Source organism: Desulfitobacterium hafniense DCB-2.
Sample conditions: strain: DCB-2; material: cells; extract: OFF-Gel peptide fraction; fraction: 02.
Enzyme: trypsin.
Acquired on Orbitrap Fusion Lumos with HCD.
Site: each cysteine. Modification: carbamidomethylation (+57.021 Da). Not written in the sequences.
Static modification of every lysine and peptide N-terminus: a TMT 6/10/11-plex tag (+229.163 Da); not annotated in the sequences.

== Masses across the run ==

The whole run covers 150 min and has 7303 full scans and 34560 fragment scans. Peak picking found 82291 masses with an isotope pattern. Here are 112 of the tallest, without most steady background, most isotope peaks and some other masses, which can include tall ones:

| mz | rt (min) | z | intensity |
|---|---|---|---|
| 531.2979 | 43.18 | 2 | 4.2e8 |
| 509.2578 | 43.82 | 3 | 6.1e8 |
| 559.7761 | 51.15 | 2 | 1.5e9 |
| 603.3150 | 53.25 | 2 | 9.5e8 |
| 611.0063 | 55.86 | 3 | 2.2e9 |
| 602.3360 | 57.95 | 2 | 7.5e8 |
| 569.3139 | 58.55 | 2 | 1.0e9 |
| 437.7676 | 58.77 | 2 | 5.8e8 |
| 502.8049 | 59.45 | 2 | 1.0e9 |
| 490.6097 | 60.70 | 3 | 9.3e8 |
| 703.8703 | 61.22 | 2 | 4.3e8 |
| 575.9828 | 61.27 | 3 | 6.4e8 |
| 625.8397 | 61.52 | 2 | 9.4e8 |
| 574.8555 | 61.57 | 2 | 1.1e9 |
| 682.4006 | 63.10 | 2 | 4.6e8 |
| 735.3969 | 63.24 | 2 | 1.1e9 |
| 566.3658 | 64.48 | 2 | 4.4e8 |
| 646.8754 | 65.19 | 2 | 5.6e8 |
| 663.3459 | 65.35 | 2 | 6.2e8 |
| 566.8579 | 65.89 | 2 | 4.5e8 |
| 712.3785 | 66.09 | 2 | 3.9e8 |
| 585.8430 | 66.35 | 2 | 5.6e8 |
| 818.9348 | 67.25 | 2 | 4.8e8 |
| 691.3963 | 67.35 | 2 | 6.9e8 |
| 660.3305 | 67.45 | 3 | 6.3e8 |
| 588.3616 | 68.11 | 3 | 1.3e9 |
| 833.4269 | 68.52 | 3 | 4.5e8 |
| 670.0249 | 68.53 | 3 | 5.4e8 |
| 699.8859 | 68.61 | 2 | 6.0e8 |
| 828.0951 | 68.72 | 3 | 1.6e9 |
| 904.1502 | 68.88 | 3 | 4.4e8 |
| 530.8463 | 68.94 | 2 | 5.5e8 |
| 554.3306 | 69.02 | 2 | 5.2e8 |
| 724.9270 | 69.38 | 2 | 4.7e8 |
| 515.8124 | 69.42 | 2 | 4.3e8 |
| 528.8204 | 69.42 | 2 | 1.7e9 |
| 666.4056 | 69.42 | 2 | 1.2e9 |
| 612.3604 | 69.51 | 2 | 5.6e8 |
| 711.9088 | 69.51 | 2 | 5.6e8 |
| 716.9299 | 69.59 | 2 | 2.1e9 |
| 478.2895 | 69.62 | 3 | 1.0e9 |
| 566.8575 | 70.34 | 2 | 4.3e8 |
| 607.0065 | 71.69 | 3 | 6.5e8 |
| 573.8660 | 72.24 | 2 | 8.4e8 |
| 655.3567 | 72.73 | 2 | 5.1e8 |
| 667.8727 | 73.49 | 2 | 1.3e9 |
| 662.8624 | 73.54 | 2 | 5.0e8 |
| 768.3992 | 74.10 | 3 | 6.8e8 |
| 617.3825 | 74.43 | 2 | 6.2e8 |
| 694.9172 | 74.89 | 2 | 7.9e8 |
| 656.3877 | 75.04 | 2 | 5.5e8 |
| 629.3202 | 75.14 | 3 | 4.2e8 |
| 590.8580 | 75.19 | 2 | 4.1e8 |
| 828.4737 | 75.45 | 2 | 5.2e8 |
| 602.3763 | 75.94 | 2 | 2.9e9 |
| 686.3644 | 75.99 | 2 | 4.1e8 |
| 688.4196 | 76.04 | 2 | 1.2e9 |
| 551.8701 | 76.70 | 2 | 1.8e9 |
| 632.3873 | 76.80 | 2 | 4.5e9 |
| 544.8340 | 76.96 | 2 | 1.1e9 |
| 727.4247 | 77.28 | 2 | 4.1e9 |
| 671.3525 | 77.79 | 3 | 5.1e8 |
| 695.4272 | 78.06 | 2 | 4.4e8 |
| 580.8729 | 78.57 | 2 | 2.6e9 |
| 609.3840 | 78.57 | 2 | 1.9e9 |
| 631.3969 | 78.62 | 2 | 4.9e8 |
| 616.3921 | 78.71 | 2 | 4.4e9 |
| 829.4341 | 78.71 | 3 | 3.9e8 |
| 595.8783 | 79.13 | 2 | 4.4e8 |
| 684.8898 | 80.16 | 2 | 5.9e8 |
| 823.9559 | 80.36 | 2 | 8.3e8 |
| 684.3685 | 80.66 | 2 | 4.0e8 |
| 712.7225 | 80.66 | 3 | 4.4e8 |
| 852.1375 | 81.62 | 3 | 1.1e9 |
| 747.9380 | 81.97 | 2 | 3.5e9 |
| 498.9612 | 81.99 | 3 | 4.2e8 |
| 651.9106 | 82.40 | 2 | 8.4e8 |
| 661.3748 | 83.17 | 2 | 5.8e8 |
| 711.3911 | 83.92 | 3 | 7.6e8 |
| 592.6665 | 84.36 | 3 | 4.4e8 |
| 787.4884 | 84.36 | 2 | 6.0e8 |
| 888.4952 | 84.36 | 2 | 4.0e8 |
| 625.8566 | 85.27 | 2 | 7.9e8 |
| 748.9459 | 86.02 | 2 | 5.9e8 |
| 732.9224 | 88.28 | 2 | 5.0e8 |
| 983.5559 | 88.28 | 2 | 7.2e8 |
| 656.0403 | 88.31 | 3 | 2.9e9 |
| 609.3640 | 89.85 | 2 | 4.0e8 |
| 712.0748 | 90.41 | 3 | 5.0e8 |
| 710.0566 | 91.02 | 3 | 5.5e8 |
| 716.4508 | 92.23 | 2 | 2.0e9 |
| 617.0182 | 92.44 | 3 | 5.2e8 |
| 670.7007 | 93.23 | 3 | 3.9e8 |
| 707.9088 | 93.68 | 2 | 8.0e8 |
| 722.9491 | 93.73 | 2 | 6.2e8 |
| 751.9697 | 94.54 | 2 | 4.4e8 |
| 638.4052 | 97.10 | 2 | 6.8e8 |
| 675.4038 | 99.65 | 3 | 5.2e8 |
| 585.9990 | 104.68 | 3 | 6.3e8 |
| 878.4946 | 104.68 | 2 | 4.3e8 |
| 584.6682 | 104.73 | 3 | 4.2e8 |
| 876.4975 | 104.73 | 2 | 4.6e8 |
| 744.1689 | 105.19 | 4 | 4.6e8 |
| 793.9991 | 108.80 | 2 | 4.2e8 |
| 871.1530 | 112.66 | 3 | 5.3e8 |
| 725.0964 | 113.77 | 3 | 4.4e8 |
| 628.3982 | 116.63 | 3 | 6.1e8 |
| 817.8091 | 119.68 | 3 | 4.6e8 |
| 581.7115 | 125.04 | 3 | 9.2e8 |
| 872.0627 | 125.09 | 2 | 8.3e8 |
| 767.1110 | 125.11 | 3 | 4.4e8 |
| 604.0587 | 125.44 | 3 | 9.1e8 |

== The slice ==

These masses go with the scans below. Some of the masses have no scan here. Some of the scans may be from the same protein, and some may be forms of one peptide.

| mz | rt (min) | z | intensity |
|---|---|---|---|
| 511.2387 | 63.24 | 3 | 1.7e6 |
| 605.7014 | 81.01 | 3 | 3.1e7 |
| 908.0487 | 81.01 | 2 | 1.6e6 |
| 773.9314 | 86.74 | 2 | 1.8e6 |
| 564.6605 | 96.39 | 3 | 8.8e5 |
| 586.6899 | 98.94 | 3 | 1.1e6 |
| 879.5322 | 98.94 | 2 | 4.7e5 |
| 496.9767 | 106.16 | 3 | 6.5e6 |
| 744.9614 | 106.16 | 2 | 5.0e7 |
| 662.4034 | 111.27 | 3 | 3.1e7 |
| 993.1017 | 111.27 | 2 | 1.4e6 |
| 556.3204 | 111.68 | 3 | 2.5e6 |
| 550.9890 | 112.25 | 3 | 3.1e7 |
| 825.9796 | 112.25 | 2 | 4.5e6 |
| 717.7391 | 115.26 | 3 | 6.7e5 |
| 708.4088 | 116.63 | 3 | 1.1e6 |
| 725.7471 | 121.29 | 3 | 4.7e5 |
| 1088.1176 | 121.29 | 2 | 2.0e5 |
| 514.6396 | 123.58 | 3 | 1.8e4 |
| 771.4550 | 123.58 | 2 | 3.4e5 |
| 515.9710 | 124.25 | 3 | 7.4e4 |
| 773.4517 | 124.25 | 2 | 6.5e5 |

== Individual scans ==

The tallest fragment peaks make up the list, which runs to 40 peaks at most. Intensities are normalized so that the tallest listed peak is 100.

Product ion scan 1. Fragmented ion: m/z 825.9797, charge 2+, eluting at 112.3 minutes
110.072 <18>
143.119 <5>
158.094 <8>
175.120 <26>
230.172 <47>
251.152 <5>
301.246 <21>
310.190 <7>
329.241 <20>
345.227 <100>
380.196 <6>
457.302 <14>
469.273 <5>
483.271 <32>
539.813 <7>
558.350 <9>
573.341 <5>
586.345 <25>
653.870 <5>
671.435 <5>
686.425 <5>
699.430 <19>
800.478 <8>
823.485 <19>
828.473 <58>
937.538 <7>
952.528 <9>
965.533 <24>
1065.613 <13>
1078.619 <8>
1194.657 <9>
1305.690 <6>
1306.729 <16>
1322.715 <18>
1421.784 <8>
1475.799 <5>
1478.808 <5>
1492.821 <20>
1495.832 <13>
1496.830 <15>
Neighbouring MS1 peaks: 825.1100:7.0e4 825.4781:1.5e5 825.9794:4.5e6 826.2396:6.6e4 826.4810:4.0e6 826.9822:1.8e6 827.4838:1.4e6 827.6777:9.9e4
Call: VQELEHLIDGLR
Probability correct: 99%
Other candidates: none in contention
Source protein: Uncharacterized protein (Dhaf_2990, B8FYU0)
Labelled peaks:
345.227	y3
828.473	b5
230.172	whole tag
483.271	b6²⁺
175.120	y1
586.345	b3
965.533	b6
301.246	a1
329.241	b1
823.485	y7
699.430	b4
110.072	immonium H
1322.715	y11
1306.729	b9
457.302	b2
1065.613	y9
558.350	a3
952.528	y8
1194.657	y10
158.094	y1-NH3
1078.619	b7
800.478	a5
539.813	b7²⁺
937.538	a6
1305.690	y11-NH3
380.196	int LEH
653.870	b9²⁺
251.152	int HL
686.425	y6
573.341	y5
671.435	a4

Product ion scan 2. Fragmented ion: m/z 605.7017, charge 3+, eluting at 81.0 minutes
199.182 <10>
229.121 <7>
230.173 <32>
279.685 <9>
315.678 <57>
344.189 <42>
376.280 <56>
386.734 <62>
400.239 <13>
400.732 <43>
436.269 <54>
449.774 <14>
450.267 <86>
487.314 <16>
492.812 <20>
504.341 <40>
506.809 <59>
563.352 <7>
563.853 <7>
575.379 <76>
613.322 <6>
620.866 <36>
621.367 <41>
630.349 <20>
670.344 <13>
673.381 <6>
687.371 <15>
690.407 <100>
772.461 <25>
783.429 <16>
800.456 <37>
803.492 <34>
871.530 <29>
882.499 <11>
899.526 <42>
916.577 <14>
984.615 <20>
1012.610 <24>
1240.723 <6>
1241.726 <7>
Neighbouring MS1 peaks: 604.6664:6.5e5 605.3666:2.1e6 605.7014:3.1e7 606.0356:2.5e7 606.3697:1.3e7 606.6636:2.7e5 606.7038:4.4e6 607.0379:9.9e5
Call: REDGIVLIDAQK
Probability correct: 99%
Other candidates: none in contention
Source protein: 4Fe-4S ferredoxin iron-sulfur binding domain protein (Dhaf_1510, B8FP37)
Labelled peaks:
690.407	y4
450.267	b6²⁺
575.379	y3
506.809	b7²⁺
315.678	b3²⁺
376.280	y1
400.732	b5²⁺
899.526	b6
344.189	b4²⁺
621.367	b9²⁺ 13C
504.341	y2
800.456	b5
620.866	b9²⁺
803.492	y5
230.173	whole tag
871.530	a6
772.461	a5
1012.610	b7
630.349	b3
984.615	a7
487.314	y2-NH3
783.429	b5-NH3
687.371	b4
916.577	y6
670.344	b4-NH3
882.499	b6-NH3
563.853	b8²⁺ 13C
563.352	b8²⁺
229.121	int ID
1241.726	b9 13C
1240.723	b9
613.322	b3-NH3
673.381	y4-NH3

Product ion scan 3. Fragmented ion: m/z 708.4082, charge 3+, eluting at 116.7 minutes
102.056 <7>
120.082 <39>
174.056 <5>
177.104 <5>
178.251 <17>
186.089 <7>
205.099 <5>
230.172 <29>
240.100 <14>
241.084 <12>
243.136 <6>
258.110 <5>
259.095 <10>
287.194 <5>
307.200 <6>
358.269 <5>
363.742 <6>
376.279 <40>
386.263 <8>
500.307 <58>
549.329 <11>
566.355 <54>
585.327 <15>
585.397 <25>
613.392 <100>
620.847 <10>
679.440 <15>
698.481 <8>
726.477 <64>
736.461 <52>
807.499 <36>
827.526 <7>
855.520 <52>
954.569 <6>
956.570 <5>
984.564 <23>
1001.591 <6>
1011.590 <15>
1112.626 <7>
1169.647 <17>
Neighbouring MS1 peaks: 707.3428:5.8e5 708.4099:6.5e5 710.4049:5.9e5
Call: GVNLLEEQGFAGLW(+3.99)K
Probability correct: 90%
Other candidates: none in contention
Source protein: Alanine racemase (Dhaf_4842, B8FZ85)
Labelled peaks:
613.392	b4
726.477	b5
500.307	b3
566.355	y2
736.461	y4
855.520	b6
376.279	y1
120.082	immonium F
807.499	y5
230.172	whole tag
585.397	a4
984.564	b7
1169.647	b9
679.440	y3
1011.590	y7
240.100	int EQ-H2O
241.084	int EE-H2O
549.329	y2-NH3
259.095	int EE
386.263	b2
698.481	a5
827.526	a6
186.089	int QG
1112.626	b8
102.056	immonium E
954.569	y6
243.136	int LE
205.099	int GF
177.104	int GF-CO
258.110	int EQ
358.269	a2
287.194	b1
956.570	a7

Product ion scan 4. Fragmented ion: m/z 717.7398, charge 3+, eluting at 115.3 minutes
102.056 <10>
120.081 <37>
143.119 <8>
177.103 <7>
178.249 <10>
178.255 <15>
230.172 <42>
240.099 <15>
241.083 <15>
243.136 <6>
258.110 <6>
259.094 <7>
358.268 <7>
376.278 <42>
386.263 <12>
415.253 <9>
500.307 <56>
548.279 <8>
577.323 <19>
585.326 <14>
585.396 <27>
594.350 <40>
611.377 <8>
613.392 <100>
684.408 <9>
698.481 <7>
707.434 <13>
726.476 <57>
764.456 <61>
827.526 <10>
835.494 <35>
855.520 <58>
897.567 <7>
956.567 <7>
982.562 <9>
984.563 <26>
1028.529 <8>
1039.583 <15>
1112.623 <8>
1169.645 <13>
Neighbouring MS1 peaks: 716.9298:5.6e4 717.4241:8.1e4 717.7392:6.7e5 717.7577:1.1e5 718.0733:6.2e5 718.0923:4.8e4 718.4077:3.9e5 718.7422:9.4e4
Against scan 3, the neutral mass is about 27.99 Da heavier. Shared peaks include that scan's b3, b4, b5, b6, b7, b8, b9 and y1. Moved by the same mass: that scan's y2 to 594.350, y3 to 707.434, y4 to 764.456, y5 to 835.494, y6 to 982.562.
Call: GVNLLEEQGFAGLW(+31.99)K
Probability correct: 90%
Other candidates: none in contention
Source protein: Alanine racemase (Dhaf_4842, B8FZ85)
Labelled peaks:
613.392	b4
764.456	y4
855.520	b6
726.476	b5
500.307	b3
230.172	whole tag
376.278	y1
594.350	y2
120.081	immonium F
835.494	y5
585.396	a4
984.563	b7
577.323	y2-NH3
240.099	int EQ-H2O
241.083	int EE-H2O
1039.583	y7
707.434	y3
1169.645	b9
386.263	b2
102.056	immonium E
827.526	a6
982.562	y6
1112.623	b8
698.481	a5
259.094	int EE
358.268	a2
956.567	a7
258.110	int EQ
243.136	int LE

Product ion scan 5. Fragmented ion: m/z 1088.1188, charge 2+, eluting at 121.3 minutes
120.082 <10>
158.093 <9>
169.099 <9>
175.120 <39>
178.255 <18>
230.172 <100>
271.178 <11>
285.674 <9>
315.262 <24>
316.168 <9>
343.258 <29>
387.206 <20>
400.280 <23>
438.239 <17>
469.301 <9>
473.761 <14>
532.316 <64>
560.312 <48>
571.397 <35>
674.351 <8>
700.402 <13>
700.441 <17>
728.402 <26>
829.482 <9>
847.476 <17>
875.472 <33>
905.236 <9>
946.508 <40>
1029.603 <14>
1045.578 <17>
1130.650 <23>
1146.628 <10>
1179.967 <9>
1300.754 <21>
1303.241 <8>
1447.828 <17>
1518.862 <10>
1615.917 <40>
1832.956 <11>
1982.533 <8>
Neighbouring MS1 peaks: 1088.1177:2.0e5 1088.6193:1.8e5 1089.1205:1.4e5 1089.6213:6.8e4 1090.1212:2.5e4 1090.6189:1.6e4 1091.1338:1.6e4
Call: LGCPAFAVTTVEEGLILR
Probability correct: 99%
Other candidates: none in contention
Source protein: Alanine racemase (Dhaf_4842, B8FZ85)
Labelled peaks:
230.172	whole tag
532.316	a3
560.312	b3
946.508	b7
1615.917	y15
175.120	y1
571.397	y5
875.472	b6
343.258	b1
728.402	b5
315.262	a1
400.280	b2
1130.650	y10
1300.754	y12
387.206	int PAFA
1447.828	y13
847.476	a6
1045.578	b8
700.441	y6
1029.603	y9
700.402	a5
1832.956	y17
271.178	y2-NH3
1146.628	b9
120.082	immonium F
1518.862	y14
158.093	y1-NH3
316.168	int PAF
169.099	int PA
829.482	y7

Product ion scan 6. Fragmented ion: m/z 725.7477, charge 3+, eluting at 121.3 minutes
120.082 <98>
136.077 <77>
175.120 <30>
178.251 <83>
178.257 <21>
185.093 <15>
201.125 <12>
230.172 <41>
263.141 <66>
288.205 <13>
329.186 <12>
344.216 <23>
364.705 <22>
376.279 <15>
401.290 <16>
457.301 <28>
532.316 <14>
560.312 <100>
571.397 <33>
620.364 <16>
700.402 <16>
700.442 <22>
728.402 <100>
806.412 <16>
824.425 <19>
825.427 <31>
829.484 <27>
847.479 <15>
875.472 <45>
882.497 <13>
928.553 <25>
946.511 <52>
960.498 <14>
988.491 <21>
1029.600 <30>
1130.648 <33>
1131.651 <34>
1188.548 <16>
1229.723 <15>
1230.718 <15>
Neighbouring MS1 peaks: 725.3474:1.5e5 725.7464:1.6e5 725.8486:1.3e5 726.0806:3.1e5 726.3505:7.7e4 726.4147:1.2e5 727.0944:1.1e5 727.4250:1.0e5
The same neutral mass as scan 5, at another charge and at about the same time. Recurring here: scan 5's b6, b7, y1, y5, y6, y7, y9 and y10.
Call: LGCPAFAVTTVEEGLILR
Probability correct: 99%
Other candidates: none in contention
Source protein: Alanine racemase (Dhaf_4842, B8FZ85)
Labelled peaks:
728.402	b5
560.312	b3
120.082	immonium F
946.511	b7
875.472	b6
230.172	whole tag
1131.651	y10 13C
571.397	y5
1130.648	y10
1029.600	y9
175.120	y1
829.484	y7
928.553	y8
700.442	y6
401.290	y3
700.402	a5
1230.718	y11 13C
847.479	a6
1229.723	y11
532.316	a3
288.205	y2
201.125	int VT

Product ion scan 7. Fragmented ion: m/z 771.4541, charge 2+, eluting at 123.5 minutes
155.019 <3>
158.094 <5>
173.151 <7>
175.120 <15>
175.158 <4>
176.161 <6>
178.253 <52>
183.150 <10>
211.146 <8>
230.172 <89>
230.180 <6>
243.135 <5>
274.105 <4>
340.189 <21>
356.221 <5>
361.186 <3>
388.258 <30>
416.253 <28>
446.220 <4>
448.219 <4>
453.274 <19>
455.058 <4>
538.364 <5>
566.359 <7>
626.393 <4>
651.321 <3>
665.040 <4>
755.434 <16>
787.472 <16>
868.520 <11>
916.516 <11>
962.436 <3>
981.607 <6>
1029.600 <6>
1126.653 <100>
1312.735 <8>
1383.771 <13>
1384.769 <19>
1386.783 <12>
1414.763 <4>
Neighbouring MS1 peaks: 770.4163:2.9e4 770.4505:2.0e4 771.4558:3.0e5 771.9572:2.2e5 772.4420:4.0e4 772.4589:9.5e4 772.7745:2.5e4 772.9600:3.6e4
Call: WPIEILLSGER
Probability correct: 99%
Other candidates: none in contention
Source protein: Metal dependent phosphohydrolase (Dhaf_4085, B8FT78)
Labelled peaks:
1126.653	y10
230.172	whole tag
388.258	a1
416.253	b1
340.189	int PIE
453.274	int PIEI
787.472	y7
755.434	b4
175.120	y1
916.516	y8
868.520	b5
183.150	int PI-CO
211.146	int PI
566.359	int PIEIL
981.607	b6
1029.600	y9
158.094	y1-NH3
243.135	int IE
356.221	int IEI
626.393	b3
274.105	int SGE
448.219	y4
361.186	y3

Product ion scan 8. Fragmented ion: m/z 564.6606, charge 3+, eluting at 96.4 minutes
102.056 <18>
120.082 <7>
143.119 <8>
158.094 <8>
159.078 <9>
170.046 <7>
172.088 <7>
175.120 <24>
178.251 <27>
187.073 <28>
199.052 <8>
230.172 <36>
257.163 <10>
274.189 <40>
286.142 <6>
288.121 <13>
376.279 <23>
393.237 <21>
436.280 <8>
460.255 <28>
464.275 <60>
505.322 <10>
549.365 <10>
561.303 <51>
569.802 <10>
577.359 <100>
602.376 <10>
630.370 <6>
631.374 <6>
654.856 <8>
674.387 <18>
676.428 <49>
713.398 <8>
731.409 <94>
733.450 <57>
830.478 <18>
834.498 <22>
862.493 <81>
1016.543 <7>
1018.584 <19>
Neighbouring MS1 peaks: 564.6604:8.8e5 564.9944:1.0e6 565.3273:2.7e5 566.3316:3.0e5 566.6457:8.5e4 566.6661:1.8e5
Call: YALVGEVGLTGEVR
Probability correct: 99%
Other candidates: none in contention
Source protein: DNA repair protein RadA (radA, B8G1T4)
Labelled peaks:
577.359	b3
731.409	y7
862.493	b6
464.275	b2
733.450	b5
561.303	y5
676.428	b4
274.189	y2
230.172	whole tag
460.255	y4
187.073	int GE
175.120	y1
834.498	a6
393.237	b1
1018.584	b8
674.387	y6
830.478	y8
102.056	immonium E
288.121	int TGE
549.365	a3
257.163	y2-NH3
159.078	int TG
436.280	a2
158.094	y1-NH3
713.398	y7-H2O
1016.543	y10
286.142	int VGE

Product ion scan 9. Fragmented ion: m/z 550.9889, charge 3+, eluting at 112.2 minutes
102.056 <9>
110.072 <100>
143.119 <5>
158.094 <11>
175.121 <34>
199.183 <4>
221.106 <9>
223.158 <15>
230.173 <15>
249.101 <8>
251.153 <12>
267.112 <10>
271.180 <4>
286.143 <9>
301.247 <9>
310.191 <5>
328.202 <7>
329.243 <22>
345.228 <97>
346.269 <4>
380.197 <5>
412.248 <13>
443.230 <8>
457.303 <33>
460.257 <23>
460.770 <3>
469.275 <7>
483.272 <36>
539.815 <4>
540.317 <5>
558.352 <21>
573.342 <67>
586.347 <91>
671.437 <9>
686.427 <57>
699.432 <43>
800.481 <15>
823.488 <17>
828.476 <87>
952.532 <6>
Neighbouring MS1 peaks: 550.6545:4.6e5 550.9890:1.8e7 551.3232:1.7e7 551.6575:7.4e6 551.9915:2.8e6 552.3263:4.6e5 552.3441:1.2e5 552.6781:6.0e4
Same neutral mass as scan 1, at another charge and at about the same time. Recurring here: scan 1's b6²⁺, b7²⁺, y1, y3, y5, y6, y7 and y8.
Call: VQELEHLIDGLR
Probability correct: 99%
Other candidates: none in contention
Source protein: Uncharacterized protein (Dhaf_2990, B8FYU0)
Labelled peaks:
110.072	immonium H
345.228	y3
586.347	b3
828.476	b5
573.342	y5
686.427	y6
699.432	b4
483.272	b6²⁺
175.121	y1
457.303	b2
460.257	y4
329.243	b1
558.352	a3
823.488	y7
800.481	a5
230.173	whole tag
223.158	int HL-CO
412.248	y7²⁺
251.153	int HL
158.094	y1-NH3
267.112	int EH
671.437	a4
102.056	immonium E
286.143	int IDG
301.247	a1
249.101	int EH-H2O
443.230	y4-NH3
328.202	y3-NH3
952.532	y8
380.197	int LEH
540.317	b7²⁺ 13C
271.180	y2-NH3
539.815	b7²⁺

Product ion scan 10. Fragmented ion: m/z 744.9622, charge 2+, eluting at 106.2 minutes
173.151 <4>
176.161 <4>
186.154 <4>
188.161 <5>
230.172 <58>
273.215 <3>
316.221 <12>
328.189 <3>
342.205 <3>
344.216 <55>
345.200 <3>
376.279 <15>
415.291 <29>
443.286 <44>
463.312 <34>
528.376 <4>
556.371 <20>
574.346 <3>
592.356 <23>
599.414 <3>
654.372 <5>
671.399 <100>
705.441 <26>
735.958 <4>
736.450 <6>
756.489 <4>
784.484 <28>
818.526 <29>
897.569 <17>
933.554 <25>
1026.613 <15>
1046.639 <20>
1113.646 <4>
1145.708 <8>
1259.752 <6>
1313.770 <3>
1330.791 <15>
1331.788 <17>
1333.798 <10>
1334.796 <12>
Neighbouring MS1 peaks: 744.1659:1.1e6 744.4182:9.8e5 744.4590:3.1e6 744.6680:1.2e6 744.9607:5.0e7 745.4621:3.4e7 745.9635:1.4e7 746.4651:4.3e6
Call: NVIDILESK
Probability correct: 99%
Other candidates: none in contention
Source protein: Nucleotide-binding protein Dhaf_3127 (Dhaf_3127, B8G089)
Labelled peaks:
671.399	b4
230.172	whole tag
344.216	b1
443.286	b2
463.312	y2
415.291	a2
818.526	y5
784.484	b5
705.441	y4
933.554	y6
592.356	y3
1046.639	y7
556.371	b3
897.569	b6
376.279	y1
1026.613	b7
316.221	a1
1145.708	y8
736.450	precursor-NH3²⁺
654.372	b4-NH3
756.489	a5
528.376	a3
735.958	precursor-H2O²⁺
1113.646	b8
574.346	y3-H2O
328.189	int VID
342.205	int IDI

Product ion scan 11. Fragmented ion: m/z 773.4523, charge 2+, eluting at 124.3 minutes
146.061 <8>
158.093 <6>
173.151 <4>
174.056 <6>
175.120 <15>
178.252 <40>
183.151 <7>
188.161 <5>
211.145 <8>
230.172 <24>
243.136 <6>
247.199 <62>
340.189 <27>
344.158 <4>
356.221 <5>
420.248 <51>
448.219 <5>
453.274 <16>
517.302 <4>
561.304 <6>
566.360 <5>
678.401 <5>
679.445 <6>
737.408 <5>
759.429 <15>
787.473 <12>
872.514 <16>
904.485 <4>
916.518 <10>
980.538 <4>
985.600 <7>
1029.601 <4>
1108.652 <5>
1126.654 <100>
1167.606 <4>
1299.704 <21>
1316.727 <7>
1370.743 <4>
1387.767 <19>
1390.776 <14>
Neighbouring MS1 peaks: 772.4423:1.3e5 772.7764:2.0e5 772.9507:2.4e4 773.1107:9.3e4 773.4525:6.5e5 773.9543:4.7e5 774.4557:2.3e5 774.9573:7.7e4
Compared with scan 7, this peptide measures about 4.00 Da heavier. The peaks in common include that scan's y1, y4, y7, y8, y9 and y10. Shifted by that mass: that scan's b1 to 420.248, b4 to 759.429, b5 to 872.514, b6 to 985.600.
Call: W(+3.99)PIEILLSGER
Probability correct: 90%
Other candidates: none in contention
Source protein: Metal dependent phosphohydrolase (Dhaf_4085, B8FT78)
Labelled peaks:
1126.654	y10
420.248	b1
340.189	int PIE
230.172	whole tag
453.274	int PIEI
872.514	b5
175.120	y1
759.429	b4
787.473	y7
916.518	y8
211.145	int PI
183.151	int PI-CO
985.600	b6
243.136	int IE
158.093	y1-NH3
561.304	y5
679.445	int PIEILL
566.360	int PIEIL
356.221	int IEI
448.219	y4
1108.652	y10-H2O
1029.601	y9
517.302	b2
344.158	y3-NH3

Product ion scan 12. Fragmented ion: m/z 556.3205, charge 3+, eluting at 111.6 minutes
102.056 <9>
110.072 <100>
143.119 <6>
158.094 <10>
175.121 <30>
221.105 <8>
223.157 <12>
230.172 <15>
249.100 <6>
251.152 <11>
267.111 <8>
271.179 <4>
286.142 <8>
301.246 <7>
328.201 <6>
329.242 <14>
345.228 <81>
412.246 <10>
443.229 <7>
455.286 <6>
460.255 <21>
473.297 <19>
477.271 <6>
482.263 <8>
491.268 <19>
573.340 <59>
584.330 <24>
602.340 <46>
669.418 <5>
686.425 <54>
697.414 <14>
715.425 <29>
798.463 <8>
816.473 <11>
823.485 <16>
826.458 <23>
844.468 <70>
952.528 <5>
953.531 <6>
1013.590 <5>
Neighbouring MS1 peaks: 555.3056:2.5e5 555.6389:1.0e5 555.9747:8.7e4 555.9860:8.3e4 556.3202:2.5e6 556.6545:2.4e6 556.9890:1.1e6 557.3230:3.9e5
Call: unknown

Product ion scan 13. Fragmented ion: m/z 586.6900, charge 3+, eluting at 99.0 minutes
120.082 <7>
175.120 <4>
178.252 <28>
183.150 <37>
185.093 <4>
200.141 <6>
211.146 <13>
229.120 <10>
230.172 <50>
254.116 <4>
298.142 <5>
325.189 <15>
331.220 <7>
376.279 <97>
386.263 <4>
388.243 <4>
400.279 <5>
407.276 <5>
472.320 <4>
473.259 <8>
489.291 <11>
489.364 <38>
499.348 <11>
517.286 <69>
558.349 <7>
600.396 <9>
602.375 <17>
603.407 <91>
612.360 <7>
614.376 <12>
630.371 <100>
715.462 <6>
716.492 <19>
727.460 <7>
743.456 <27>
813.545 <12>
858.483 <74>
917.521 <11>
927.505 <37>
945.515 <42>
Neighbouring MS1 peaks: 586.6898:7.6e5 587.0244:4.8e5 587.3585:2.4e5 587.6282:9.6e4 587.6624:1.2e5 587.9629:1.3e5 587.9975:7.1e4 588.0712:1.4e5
Call: TGELLDSPINIK
Probability correct: 99%
Other candidates: none in contention
Source protein: Uncharacterized protein (Dhaf_1807, B8FQG1)
Labelled peaks:
630.371	b4
376.279	y1
603.407	y3
858.483	b6
517.286	b3
230.172	whole tag
945.515	b7
489.364	y2
927.505	b7-H2O
183.150	int PI-CO
743.456	b5
716.492	y4
602.375	a4
325.189	int PIN
211.146	int PI
813.545	y5
489.291	a3
917.521	a7
229.120	int LD
612.360	b4-H2O
331.220	b1
715.462	a5
407.276	y5²⁺
185.093	int SP
388.243	b2

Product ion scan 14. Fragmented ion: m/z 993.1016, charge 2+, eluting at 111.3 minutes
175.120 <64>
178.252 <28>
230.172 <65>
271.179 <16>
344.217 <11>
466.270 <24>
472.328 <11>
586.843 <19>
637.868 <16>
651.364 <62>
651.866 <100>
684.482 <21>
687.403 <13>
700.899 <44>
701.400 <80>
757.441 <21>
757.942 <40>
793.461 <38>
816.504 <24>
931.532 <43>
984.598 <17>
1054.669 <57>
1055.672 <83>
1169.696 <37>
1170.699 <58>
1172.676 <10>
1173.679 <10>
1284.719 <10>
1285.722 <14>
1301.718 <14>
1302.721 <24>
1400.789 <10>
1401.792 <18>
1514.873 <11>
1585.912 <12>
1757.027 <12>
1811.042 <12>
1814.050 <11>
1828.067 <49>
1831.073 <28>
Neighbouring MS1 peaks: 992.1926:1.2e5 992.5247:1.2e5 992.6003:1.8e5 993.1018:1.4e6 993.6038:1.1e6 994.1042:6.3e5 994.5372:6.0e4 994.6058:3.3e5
Call: NKDDLQEVIALLR
Probability correct: 99%
Other candidates: none in contention
Source protein: Nucleotide-binding protein Dhaf_3127 (Dhaf_3127, B8G089)
Labelled peaks:
230.172	whole tag
175.120	y1
651.364	b7²⁺
1054.669	y9
700.899	b8²⁺
931.532	b4
1169.696	y10
816.504	b3
757.441	b9²⁺
684.482	y6
586.843	b6²⁺
271.179	y2-NH3
1285.722	y11 13C
1301.718	b7
472.328	y4
344.217	b1
1173.679	b6 13C
1284.719	y11
1400.789	b8
1172.676	b6

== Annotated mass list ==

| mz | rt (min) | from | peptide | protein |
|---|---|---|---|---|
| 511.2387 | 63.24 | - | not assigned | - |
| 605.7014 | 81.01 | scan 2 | REDGIVLIDAQK | 4Fe-4S ferredoxin iron-sulfur binding domain protein (B8FP37) |
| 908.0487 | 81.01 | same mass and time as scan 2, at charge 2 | REDGIVLIDAQK | 4Fe-4S ferredoxin iron-sulfur binding domain protein (B8FP37) |
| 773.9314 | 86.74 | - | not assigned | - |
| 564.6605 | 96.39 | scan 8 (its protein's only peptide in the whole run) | YALVGEVGLTGEVR | radA (rests on one peptide) |
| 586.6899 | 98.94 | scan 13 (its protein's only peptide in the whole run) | TGELLDSPINIK | Uncharacterized protein (B8FQG1) (rests on one peptide) |
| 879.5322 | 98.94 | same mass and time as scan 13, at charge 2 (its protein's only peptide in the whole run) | TGELLDSPINIK | Uncharacterized protein (B8FQG1) (rests on one peptide) |
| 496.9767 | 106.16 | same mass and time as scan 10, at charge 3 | NVIDILESK | Dhaf_3127 |
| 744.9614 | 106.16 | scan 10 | NVIDILESK | Dhaf_3127 |
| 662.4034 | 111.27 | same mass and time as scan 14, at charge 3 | NKDDLQEVIALLR | Dhaf_3127 |
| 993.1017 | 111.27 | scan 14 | NKDDLQEVIALLR | Dhaf_3127 |
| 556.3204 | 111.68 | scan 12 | not assigned | - |
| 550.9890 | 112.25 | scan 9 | VQELEHLIDGLR | Uncharacterized protein (B8FYU0) |
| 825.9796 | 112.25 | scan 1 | VQELEHLIDGLR | Uncharacterized protein (B8FYU0) |
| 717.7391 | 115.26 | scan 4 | GVNLLEEQGFAGLW(+31.99)K | Alanine racemase (B8FZ85) |
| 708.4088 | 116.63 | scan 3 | GVNLLEEQGFAGLW(+3.99)K | Alanine racemase (B8FZ85) |
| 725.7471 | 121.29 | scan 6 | LGCPAFAVTTVEEGLILR | Alanine racemase (B8FZ85) |
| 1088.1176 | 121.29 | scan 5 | LGCPAFAVTTVEEGLILR | Alanine racemase (B8FZ85) |
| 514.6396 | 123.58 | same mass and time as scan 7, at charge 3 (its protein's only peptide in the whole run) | WPIEILLSGER | Metal dependent phosphohydrolase (B8FT78) (rests on one peptide) |
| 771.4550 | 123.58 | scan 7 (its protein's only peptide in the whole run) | WPIEILLSGER | Metal dependent phosphohydrolase (B8FT78) (rests on one peptide) |
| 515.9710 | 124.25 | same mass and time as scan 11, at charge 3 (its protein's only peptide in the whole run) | W(+3.99)PIEILLSGER | Metal dependent phosphohydrolase (B8FT78) (rests on one peptide) |
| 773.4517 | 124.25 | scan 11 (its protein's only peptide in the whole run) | W(+3.99)PIEILLSGER | Metal dependent phosphohydrolase (B8FT78) (rests on one peptide) |

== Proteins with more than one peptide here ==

- Scans 3, 4, 5 and 6: 2 peptides of Alanine racemase (Dhaf_4842, B8FZ85). These scans cover residues 53-70 and 184-198 of its 394 residues.
- Scans 10 and 14: 2 peptides of Nucleotide-binding protein Dhaf_3127 (Dhaf_3127, B8G089). These scans cover residues 61-69 and 137-149 of its 163 residues.